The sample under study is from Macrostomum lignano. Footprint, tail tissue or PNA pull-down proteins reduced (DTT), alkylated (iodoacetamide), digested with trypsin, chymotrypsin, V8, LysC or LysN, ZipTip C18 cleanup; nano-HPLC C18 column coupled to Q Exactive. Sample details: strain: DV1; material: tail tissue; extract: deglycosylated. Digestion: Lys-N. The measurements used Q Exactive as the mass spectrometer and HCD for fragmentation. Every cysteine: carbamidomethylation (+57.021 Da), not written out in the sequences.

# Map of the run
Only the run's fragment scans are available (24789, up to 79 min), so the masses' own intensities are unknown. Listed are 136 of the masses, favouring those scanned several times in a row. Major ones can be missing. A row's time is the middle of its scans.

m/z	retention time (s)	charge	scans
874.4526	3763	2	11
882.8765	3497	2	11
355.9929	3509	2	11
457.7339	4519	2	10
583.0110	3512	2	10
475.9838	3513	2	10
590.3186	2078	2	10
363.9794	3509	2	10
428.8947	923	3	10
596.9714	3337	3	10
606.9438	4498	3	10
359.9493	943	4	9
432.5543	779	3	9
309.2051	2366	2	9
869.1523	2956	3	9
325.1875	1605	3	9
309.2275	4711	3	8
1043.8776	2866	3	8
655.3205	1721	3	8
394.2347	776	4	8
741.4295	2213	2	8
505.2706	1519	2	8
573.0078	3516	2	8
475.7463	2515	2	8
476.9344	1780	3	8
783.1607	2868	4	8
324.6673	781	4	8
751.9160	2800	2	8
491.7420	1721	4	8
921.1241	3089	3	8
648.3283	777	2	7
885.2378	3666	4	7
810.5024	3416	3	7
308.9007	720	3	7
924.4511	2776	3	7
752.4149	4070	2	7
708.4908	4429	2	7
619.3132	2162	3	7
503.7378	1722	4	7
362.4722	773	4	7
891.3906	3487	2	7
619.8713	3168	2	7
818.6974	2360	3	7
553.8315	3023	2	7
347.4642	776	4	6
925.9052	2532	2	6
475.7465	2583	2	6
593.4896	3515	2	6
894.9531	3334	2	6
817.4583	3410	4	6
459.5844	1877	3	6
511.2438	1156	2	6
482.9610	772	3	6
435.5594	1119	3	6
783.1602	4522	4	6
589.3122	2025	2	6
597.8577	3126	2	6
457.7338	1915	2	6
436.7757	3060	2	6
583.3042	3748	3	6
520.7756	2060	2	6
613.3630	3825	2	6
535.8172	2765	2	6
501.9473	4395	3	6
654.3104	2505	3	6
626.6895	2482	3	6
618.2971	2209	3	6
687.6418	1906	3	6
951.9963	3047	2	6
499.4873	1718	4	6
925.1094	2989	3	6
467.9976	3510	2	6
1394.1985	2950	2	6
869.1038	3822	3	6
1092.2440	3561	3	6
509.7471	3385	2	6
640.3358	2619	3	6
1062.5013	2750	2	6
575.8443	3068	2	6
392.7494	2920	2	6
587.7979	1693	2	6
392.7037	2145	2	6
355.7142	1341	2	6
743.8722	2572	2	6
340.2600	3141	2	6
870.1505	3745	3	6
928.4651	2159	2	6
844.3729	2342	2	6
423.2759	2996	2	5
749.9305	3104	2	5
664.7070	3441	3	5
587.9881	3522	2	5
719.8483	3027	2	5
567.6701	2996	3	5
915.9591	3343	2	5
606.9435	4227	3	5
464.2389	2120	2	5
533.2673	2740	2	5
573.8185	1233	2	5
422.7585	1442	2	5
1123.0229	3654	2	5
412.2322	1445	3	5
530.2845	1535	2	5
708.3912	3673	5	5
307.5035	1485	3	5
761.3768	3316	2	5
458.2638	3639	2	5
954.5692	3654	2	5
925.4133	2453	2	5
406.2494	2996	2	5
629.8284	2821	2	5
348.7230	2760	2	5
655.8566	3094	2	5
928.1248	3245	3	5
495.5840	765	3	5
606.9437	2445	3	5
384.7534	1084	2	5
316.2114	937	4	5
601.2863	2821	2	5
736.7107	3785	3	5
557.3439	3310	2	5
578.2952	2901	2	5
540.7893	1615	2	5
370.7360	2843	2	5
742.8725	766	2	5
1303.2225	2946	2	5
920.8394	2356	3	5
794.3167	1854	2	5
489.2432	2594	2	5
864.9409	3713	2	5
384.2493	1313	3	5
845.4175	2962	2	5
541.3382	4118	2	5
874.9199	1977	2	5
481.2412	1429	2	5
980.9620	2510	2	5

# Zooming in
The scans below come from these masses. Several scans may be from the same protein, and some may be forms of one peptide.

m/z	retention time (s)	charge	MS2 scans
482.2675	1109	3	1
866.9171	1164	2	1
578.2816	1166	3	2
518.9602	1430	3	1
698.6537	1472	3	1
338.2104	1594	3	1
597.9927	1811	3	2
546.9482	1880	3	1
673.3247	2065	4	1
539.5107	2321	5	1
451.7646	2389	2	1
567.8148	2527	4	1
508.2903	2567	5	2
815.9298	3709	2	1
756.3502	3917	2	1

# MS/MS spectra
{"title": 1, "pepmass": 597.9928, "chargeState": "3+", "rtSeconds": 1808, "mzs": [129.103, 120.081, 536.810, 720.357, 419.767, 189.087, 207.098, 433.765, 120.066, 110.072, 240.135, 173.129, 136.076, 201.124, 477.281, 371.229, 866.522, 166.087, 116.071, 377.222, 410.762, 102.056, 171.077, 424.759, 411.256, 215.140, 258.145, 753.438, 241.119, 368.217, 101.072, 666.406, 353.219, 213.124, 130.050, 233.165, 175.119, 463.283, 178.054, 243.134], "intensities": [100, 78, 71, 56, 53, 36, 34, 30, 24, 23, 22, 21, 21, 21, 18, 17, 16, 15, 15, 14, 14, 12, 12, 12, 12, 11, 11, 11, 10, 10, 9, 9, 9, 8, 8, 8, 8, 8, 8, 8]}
Peptide call: KEIFSDPRKVGQSIST
P(correct): 90%
Source protein: protein-glutamine gamma-glutamyltransferase (A0A1I8HCX2)
Interpreted peaks:
ion	m/z
F immonium	120.081
y10^2	536.810
b6	720.357
y2-H2O	189.087
y2	207.098
y1	120.066
b2-H2O	240.135
internal SI-CO	173.129
internal SI	201.124
b3	371.229
y1-H2O	102.056
internal EI-CO	215.140
b2	258.145
b2-NH3	241.119
Q immonium	101.072
internal PRKVGQ	666.406
b3-H2O	353.219
internal EI	243.134

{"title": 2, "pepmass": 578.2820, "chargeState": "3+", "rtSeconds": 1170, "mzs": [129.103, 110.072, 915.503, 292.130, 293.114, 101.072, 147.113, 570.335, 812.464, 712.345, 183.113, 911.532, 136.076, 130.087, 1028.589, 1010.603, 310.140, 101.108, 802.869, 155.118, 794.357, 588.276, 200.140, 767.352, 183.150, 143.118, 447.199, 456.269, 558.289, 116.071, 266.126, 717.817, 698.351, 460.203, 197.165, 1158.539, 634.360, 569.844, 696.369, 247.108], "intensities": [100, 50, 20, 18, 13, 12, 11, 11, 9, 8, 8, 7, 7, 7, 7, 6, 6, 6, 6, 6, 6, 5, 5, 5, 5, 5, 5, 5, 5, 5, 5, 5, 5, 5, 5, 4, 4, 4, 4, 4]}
Peptide call: KAVGSDERQDVTHQY
P(correct): 90%
Source protein: protein-glutamine gamma-glutamyltransferase (A0A1I8HCX2)
Interpreted peaks:
ion	m/z
H immonium	110.072
y2-H2O	292.130
y2-NH3	293.114
Q immonium	101.072
b13^2	712.345
b2-NH3	183.113
Y immonium	136.076
y2	310.140
a1	101.108
y14^2	802.869
y14-NH3^2	794.357
y9^2	588.276
b2	200.140
y13^2	767.352
y3	447.199
b6	558.289
y12^2	717.817

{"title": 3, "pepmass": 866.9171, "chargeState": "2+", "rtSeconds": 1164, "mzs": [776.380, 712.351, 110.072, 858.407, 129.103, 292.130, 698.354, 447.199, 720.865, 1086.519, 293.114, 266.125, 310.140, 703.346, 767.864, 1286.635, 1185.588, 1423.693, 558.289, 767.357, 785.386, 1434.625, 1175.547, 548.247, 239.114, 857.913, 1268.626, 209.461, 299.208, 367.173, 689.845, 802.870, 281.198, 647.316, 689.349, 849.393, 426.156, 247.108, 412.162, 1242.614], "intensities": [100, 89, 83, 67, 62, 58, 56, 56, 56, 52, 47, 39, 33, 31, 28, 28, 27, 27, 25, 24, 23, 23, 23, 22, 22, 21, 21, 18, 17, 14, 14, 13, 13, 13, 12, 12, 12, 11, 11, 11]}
The same neutral mass as scan 2, at another charge and at about the same time. Recurring here: that scan's b6, b13^2, y2, y3, y13^2 and y14^2.
Peptide call: KAVGSDERQDVTHQY
P(correct): 99%
Source protein: protein-glutamine gamma-glutamyltransferase (A0A1I8HCX2)
Interpreted peaks:
ion	m/z
b14^2	776.380
b13^2	712.351
H immonium	110.072
prec-NH3^2	858.407
y2-H2O	292.130
y3	447.199
b10	1086.519
y2-NH3	293.114
internal HQ	266.125
y2	310.140
b13-H2O^2	703.346
b14-NH3^2	767.864
b12	1286.635
b11	1185.588
b13	1423.693
b6	558.289
y13^2	767.357
y12	1434.625
y9	1175.547
y4	548.247
internal TH	239.114
prec-H2O^2	857.913
b12-H2O	1268.626
b3	299.208
internal THQ	367.173
y14^2	802.870
b3-H2O	281.198
y5	647.316

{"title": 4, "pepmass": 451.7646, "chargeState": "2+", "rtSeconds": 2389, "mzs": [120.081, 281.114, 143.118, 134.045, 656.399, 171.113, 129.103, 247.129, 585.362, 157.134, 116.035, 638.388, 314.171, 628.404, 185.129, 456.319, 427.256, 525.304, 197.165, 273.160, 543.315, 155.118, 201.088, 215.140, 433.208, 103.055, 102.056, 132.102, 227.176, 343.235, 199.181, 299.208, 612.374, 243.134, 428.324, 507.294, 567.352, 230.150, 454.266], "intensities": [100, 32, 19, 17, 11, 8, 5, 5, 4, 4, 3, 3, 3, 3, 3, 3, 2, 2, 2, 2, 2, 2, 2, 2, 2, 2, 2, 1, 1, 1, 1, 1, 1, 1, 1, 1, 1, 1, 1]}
Peptide call: KETALLID
P(correct): 75%
Source protein: Suppressor of forked domain-containing protein (BOX15_Mlig020337g1, A0A267GUZ4), if the peptide is right
Interpreted peaks:
ion	m/z
y1	134.045
b6	656.399
y2	247.129
y1-H2O	116.035
b6-H2O	638.388
a6	628.404
b5-H2O	525.304
b5	543.315
E immonium	102.056
a2	230.150

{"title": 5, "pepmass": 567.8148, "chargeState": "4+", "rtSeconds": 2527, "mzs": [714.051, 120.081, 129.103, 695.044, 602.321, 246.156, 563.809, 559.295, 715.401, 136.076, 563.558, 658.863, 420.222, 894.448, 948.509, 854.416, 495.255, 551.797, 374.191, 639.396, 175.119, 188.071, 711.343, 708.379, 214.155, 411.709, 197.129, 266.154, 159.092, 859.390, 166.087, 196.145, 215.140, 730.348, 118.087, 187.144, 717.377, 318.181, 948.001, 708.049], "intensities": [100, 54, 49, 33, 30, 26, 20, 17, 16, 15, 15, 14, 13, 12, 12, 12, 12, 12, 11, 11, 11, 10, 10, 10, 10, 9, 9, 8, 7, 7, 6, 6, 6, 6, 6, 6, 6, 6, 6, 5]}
Peptide call: KGPVREGDILTLLESEREAR
P(correct): 99%
Source protein: Small ribosomal subunit protein eS28 (BOX15_Mlig002195g1, A0A267FGU5)
Interpreted peaks:
ion	m/z
y19^3	714.051
y18^3	695.044
y10^2	602.321
y2	246.156
prec-NH3^4 M+1	563.809
y12^2	715.401
prec-NH3^4	563.558
y11^2	658.863
b8^2	420.222
y8^2	495.255
y9^2	551.797
y6^2	374.191
y1	175.119
b8-NH3^2	411.709
internal PV	197.129
y4^2	266.154
y7-NH3	859.390
internal LT	215.140
y6-NH3	730.348
internal LT-CO	187.144
b9^3	318.181

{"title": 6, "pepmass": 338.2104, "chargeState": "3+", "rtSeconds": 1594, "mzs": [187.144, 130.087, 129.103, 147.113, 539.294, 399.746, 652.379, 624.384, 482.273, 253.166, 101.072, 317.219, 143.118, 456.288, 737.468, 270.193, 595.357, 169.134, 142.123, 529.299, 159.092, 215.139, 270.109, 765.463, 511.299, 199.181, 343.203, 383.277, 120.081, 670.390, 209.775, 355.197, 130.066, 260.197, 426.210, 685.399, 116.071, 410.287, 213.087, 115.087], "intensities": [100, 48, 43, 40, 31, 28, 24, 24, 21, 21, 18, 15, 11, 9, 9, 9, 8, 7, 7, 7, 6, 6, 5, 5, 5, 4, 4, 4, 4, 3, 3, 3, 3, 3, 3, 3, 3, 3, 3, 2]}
Peptide call: SVRLPAELK
P(correct): 90%
Interpreted peaks:
ion	m/z
y1-NH3	130.087
y1-H2O	129.103
y1	147.113
b6	624.384
y2	260.197

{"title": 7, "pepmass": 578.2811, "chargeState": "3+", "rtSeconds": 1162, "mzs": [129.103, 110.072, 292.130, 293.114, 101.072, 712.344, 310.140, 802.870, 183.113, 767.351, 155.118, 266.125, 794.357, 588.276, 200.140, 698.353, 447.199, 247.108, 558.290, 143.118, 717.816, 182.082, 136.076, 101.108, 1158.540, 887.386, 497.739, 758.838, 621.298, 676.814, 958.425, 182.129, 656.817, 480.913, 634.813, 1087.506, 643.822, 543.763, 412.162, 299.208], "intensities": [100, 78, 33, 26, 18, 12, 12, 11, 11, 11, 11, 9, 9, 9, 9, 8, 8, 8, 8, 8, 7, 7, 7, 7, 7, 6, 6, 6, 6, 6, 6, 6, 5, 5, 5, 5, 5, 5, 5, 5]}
Same neutral mass as scan 3, at another charge and at about the same time. Shared peaks include scan 3's b3, b6, b13^2, y2, y3, y13^2 and y14^2.
Peptide call: KAVGSDERQDVTHQY
P(correct): 99%
Source protein: protein-glutamine gamma-glutamyltransferase (A0A1I8HCX2)
Interpreted peaks:
ion	m/z
H immonium	110.072
y2-H2O	292.130
y2-NH3	293.114
Q immonium	101.072
b13^2	712.344
y2	310.140
y14^2	802.870
b2-NH3	183.113
y13^2	767.351
internal HQ	266.125
y14-NH3^2	794.357
y9^2	588.276
b2	200.140
y3	447.199
b6	558.290
y12^2	717.816
y1	182.082
Y immonium	136.076
a1	101.108
y13-NH3^2	758.838
b2-H2O	182.129
b12-H2O^2	634.813
b12^2	643.822
b10^2	543.763
b3	299.208

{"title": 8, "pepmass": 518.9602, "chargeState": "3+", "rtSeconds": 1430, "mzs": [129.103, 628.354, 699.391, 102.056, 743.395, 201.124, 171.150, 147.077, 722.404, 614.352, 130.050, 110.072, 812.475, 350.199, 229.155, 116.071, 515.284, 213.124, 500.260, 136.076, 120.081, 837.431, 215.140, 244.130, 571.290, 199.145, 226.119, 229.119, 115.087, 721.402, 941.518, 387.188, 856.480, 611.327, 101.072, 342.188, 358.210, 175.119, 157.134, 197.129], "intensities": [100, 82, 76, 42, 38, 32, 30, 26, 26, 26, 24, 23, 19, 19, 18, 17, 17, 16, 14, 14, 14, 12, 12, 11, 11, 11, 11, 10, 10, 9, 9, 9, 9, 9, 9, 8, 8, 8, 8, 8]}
Peptide call: KDLTGVELAGGRPNK
P(correct): 99%
Source protein: Glutamyl-tRNA synthetase (A0A1I8GLS9)
Interpreted peaks:
ion	m/z
y1-H2O	129.103
y6	628.354
y7	699.391
E immonium	102.056
b7	743.395
b6	614.352
y8	812.475
y7^2	350.199
b5	515.284
b2	244.130
b2-H2O	226.119
y9	941.518
internal DLTG	387.188
b8	856.480
y6-NH3	611.327
internal AGGR	342.188
y3	358.210

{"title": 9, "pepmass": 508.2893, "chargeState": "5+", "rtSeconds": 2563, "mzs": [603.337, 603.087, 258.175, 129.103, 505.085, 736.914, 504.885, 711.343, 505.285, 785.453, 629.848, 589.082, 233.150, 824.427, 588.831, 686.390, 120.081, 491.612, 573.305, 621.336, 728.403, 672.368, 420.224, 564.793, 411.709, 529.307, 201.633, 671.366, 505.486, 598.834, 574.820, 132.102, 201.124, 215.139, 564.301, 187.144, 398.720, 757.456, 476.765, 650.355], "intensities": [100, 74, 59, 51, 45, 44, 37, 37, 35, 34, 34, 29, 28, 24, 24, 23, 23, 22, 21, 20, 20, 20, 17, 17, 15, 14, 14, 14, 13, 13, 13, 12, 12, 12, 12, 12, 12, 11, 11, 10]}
Against scan 5, the neutral mass is about 269.18 Da heavier. The peaks in common include that scan's b8^2. Shifted by that mass, divided by the ion's charge: scan 5's y8^2 to 629.848 (y10^2 here), y9^2 to 686.390 (y11^2 here), y10^2 to 736.914 (y12^2 here).
Peptide call: KGPVREGDILTLLESEREARRL
P(correct): 90%
Source protein: Small ribosomal subunit protein eS28 (BOX15_Mlig002195g1, A0A267FGU5)
Interpreted peaks:
ion	m/z
y4^2	258.175
prec-NH3^5 M+1	505.085
y12^2	736.914
prec-NH3^5	504.885
prec-NH3^5 M+2	505.285
y10^2	629.848
y11^2	686.390
y12^3	491.612
y9^2	573.305
y10-NH3^2	621.336
y12-NH3^2	728.403
b8^2	420.224
y9-NH3^2	564.793
b8-NH3^2	411.709
y13^3	529.307
prec-NH3^5 M+3	505.486
y1	132.102
y9-H2O^2	564.301
b9^2	476.765

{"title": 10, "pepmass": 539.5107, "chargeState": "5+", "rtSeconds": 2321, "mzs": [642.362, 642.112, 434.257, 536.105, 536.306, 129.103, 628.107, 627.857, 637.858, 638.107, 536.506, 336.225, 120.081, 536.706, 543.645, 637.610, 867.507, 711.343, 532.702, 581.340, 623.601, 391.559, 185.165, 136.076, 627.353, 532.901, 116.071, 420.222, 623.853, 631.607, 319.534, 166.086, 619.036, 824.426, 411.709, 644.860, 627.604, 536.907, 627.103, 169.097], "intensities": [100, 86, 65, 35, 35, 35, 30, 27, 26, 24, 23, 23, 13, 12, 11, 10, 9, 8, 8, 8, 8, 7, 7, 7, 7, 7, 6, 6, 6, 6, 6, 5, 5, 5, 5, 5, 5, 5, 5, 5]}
Against scan 9, this peptide measures about 156.11 Da heavier. The peaks in common include scan 9's b8^2. Moved by the same mass, divided by the ion's charge: that scan's y4^2 to 336.225 (y5^2 here), y12^3 to 543.645 (y13^3 here), y13^3 to 581.340 (y14^3 here).
Peptide call: KGPVREGDILTLLESEREARRLR
P(correct): 90%
Source protein: Small ribosomal subunit protein eS28 (BOX15_Mlig002195g1, A0A267FGU5)
Interpreted peaks:
ion	m/z
prec-NH3^5	536.105
prec-NH3^5 M+1	536.306
prec-NH3^5 M+2	536.506
y5^2	336.225
prec-NH3^5 M+3	536.706
y13^3	543.645
y14^3	581.340
y9^3	391.559
b8^2	420.222
y7^3	319.534
y15^3	619.036
b8-NH3^2	411.709
b2-NH3	169.097

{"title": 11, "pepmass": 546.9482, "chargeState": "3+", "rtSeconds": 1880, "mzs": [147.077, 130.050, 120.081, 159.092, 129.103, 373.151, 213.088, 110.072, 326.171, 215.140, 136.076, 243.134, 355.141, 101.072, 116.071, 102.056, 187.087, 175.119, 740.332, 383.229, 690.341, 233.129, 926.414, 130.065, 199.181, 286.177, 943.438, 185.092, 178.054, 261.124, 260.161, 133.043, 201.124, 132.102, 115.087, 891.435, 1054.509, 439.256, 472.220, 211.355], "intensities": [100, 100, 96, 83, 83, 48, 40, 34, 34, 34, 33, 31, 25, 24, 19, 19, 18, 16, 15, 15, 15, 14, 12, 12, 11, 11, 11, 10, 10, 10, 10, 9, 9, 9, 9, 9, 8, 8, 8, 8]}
Peptide call: KSHSGQDWKPDLLQ
P(correct): 90%
Source protein: Glutamyl-tRNA synthetase (A0A1I8GLS9)
Interpreted peaks:
ion	m/z
y1	147.077
y1-NH3	130.050
W immonium	159.092
H immonium	110.072
internal PDL	326.171
y2-NH3	243.134
Q immonium	101.072
b7	740.332
b12^2	690.341
b8	926.414
y2	260.161
b9	1054.509
internal PDLL	439.256

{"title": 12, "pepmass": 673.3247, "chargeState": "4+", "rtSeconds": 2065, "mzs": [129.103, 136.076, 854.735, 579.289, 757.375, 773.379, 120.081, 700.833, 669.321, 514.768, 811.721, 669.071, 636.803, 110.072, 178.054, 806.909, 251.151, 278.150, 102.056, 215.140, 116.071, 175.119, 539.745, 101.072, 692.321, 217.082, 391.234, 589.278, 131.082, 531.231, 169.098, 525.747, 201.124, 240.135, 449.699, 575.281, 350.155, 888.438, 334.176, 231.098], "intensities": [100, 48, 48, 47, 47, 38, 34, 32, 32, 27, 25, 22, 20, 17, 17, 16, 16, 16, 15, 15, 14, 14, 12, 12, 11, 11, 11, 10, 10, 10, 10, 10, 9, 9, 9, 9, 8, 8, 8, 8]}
Peptide call: KEDERQEYVLQDEGRVYFGSSR
P(correct): 99%
Source protein: protein-glutamine gamma-glutamyltransferase (A0A1I8HCX2)
Interpreted peaks:
ion	m/z
Y immonium	136.076
y21^3	854.735
y10^2	579.289
y13^2	757.375
y19^3	773.379
F immonium	120.081
y12^2	700.833
prec-NH3^4 M+1	669.321
y9^2	514.768
y20^3	811.721
prec-NH3^4	669.071
y11^2	636.803
y14^2	806.909
E immonium	102.056
y1	175.119
b8^2	539.745
Q immonium	101.072
y12-NH3^2	692.321
b9^2	589.278
b8-NH3^2	531.231
b2-H2O	240.135
b7-NH3^2	449.699
y15^2	888.438

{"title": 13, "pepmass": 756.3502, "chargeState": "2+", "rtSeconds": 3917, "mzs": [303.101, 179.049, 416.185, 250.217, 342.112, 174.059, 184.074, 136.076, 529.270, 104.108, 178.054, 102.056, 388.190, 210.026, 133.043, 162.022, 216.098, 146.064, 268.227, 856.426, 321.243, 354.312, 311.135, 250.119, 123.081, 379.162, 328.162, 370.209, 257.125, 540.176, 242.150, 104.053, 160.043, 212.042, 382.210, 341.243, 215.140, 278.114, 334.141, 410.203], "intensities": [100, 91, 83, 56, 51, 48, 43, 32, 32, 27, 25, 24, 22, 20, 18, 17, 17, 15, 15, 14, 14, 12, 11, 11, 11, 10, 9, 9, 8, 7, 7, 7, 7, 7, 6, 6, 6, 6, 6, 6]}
Peptide call: (ac)-MEILQQAVTNYC
P(correct): 99%
Source protein: Glutamyl-tRNA synthetase (A0A1I8GLS9)
Interpreted peaks:
ion	m/z
b2	303.101
y1	179.049
b3	416.185
y2	342.112
b1	174.059
Y immonium	136.076
b4	529.270
E immonium	102.056
a3	388.190
C(cam) immonium	133.043
internal TN	216.098
a1	146.064
b7	856.426
internal NY-CO	250.119
internal TNY	379.162
internal QQA	328.162
internal LQQ	370.209
internal QQ	257.125
y4-NH3	540.176
internal LQ	242.150
M immonium	104.053
internal NY	278.114

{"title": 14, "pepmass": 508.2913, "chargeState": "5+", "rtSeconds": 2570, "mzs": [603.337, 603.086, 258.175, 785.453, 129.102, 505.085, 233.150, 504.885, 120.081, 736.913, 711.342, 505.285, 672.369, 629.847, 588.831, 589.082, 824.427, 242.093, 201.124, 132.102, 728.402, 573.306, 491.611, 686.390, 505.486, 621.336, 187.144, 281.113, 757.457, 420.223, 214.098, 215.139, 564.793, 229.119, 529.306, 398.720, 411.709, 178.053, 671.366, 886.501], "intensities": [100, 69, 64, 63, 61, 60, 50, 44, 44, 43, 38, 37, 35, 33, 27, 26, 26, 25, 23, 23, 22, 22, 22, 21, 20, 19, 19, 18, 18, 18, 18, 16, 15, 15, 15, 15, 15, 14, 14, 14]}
The same precursor as scan 9 and at about the same time. Shared peaks include scan 9's y1, y4^2, y9^2, y10^2, y11^2, y12^2, y12^3 and y13^3.
Peptide call: KGPVREGDILTLLESEREARRL
P(correct): 90%
Source protein: Small ribosomal subunit protein eS28 (BOX15_Mlig002195g1, A0A267FGU5)
Interpreted peaks:
ion	m/z
y4^2	258.175
prec-NH3^5 M+1	505.085
prec-NH3^5	504.885
y12^2	736.913
prec-NH3^5 M+2	505.285
y10^2	629.847
y1	132.102
y12-NH3^2	728.402
y9^2	573.306
y12^3	491.611
y11^2	686.390
prec-NH3^5 M+3	505.486
y10-NH3^2	621.336
b8^2	420.223
y9-NH3^2	564.793
y13^3	529.306
b8-NH3^2	411.709

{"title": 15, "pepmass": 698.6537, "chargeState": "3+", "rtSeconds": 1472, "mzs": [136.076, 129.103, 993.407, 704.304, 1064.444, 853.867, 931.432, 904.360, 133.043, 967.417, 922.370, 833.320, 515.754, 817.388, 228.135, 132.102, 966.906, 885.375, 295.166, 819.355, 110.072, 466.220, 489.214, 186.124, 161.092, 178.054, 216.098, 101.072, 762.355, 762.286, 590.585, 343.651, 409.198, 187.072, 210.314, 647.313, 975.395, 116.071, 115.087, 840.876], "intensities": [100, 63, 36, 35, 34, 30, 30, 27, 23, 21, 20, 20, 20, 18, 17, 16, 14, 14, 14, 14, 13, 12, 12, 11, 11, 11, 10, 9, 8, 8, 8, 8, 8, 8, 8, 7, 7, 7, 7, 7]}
Peptide call: KCAESQLNVAACDRTNDAA
P(correct): 99%
Source protein: protein-glutamine gamma-glutamyltransferase (A0A1I8HCX2)
Interpreted peaks:
ion	m/z
y9	993.407
b6	704.304
y10	1064.444
b8	931.432
y8-H2O	904.360
C(cam) immonium	133.043
y8	922.370
b9^2	515.754
b7	817.388
internal LN	228.135
b8^2	466.220
b4	489.214
y2	161.092
internal SQ	216.098
Q immonium	101.072
b6-H2O^2	343.651
b7^2	409.198
internal DA	187.072
y6	647.313
y9-H2O	975.395

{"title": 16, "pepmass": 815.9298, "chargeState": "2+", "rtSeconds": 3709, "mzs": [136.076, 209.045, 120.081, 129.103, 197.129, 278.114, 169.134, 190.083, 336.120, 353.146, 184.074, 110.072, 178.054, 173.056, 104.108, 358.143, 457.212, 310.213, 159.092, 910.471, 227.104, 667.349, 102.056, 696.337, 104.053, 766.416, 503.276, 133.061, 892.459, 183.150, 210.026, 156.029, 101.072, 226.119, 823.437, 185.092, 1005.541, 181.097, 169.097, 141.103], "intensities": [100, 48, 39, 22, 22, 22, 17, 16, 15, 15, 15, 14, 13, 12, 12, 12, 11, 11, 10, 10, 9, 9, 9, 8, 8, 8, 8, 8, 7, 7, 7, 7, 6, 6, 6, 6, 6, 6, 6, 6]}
Peptide call: PVLPEMVGSIVGVYNG
P(correct): 99%
Source protein: 40S ribosomal protein S15 (BOX15_Mlig001018g10, A0A267ENC9)
Interpreted peaks:
ion	m/z
Y immonium	136.076
b2	197.129
internal YN	278.114
a2	169.134
y2	190.083
y3-NH3	336.120
y3	353.146
y2-NH3	173.056
internal PEM	358.143
internal PEMV	457.212
b3	310.213
b9	910.471
internal PE	227.104
b6	667.349
E immonium	102.056
M immonium	104.053
b7	766.416
b9-H2O	892.459
b8	823.437
b10-H2O	1005.541

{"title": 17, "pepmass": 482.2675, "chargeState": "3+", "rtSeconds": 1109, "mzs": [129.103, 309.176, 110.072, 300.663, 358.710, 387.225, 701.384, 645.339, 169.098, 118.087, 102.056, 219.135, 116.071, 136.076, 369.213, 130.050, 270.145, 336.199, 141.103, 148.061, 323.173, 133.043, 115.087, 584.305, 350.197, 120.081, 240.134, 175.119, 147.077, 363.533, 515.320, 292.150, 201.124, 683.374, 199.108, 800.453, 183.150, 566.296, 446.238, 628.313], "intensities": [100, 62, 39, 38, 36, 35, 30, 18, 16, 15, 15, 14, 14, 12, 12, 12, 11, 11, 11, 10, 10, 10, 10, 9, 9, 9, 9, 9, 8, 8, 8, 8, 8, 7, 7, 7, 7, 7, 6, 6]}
Peptide call: KKECVVGEKPATV
P(correct): 99%
Source protein: 40S ribosomal protein S15 (BOX15_Mlig001018g10, A0A267ENC9)
Interpreted peaks:
ion	m/z
b2^2	129.103
y4	387.225
y7	701.384
b5	645.339
internal PA	169.098
y1	118.087
E immonium	102.056
y2	219.135
b3-NH3	369.213
internal PAT	270.145
internal PA-CO	141.103
b5^2	323.173
C(cam) immonium	133.043
y5	515.320
y2-H2O	201.124
y7-H2O	683.374
y8	800.453
b5-NH3	628.313

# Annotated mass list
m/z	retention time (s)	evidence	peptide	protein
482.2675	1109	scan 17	KKECVVGEKPATV	40S ribosomal protein S15 (A0A267ENC9)
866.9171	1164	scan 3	KAVGSDERQDVTHQY	protein-glutamine gamma-glutamyltransferase (A0A1I8HCX2)
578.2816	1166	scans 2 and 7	KAVGSDERQDVTHQY	protein-glutamine gamma-glutamyltransferase (A0A1I8HCX2)
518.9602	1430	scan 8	KDLTGVELAGGRPNK	Glutamyl-tRNA synthetase (A0A1I8GLS9)
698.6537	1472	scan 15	KCAESQLNVAACDRTNDAA	protein-glutamine gamma-glutamyltransferase (A0A1I8HCX2)
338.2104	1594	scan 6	SVRLPAELK	-
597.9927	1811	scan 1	KEIFSDPRKVGQSIST	protein-glutamine gamma-glutamyltransferase (A0A1I8HCX2)
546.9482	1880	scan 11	KSHSGQDWKPDLLQ	Glutamyl-tRNA synthetase (A0A1I8GLS9)
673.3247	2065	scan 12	KEDERQEYVLQDEGRVYFGSSR	protein-glutamine gamma-glutamyltransferase (A0A1I8HCX2)
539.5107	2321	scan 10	KGPVREGDILTLLESEREARRLR	Small ribosomal subunit protein eS28 (A0A267FGU5)
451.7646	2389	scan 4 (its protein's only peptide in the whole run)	KETALLID (uncertain)	Suppressor of forked domain-containing protein (A0A267GUZ4), if the peptide is right (rests on one peptide)
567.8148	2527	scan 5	KGPVREGDILTLLESEREAR	Small ribosomal subunit protein eS28 (A0A267FGU5)
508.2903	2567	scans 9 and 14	KGPVREGDILTLLESEREARRL	Small ribosomal subunit protein eS28 (A0A267FGU5)
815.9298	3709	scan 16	PVLPEMVGSIVGVYNG	40S ribosomal protein S15 (A0A267ENC9)
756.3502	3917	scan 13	(ac)-MEILQQAVTNYC	Glutamyl-tRNA synthetase (A0A1I8GLS9)

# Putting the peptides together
- Scans 1, 2, 3, 7, 12 and 15: 4 peptides of protein-glutamine gamma-glutamyltransferase (A0A1I8HCX2). These scans cover residues 661-682, 917-947 and 961-979 of its 1211 residues.
- Scans 5, 9, 10 and 14: 3 peptides of Small ribosomal subunit protein eS28 (BOX15_Mlig002195g1, A0A267FGU5). These scans cover residues 49-71 of its 71 residues.
- Scans 8, 11 and 13: 3 peptides of Glutamyl-tRNA synthetase (A0A1I8GLS9). These scans cover residues 1-12, 769-782 and 1052-1066 of its 1507 residues.
- Scans 16 and 17: 2 peptides of 40S ribosomal protein S15 (BOX15_Mlig001018g10, A0A267ENC9). These scans cover residues 63-75 and 83-98 of its 144 residues.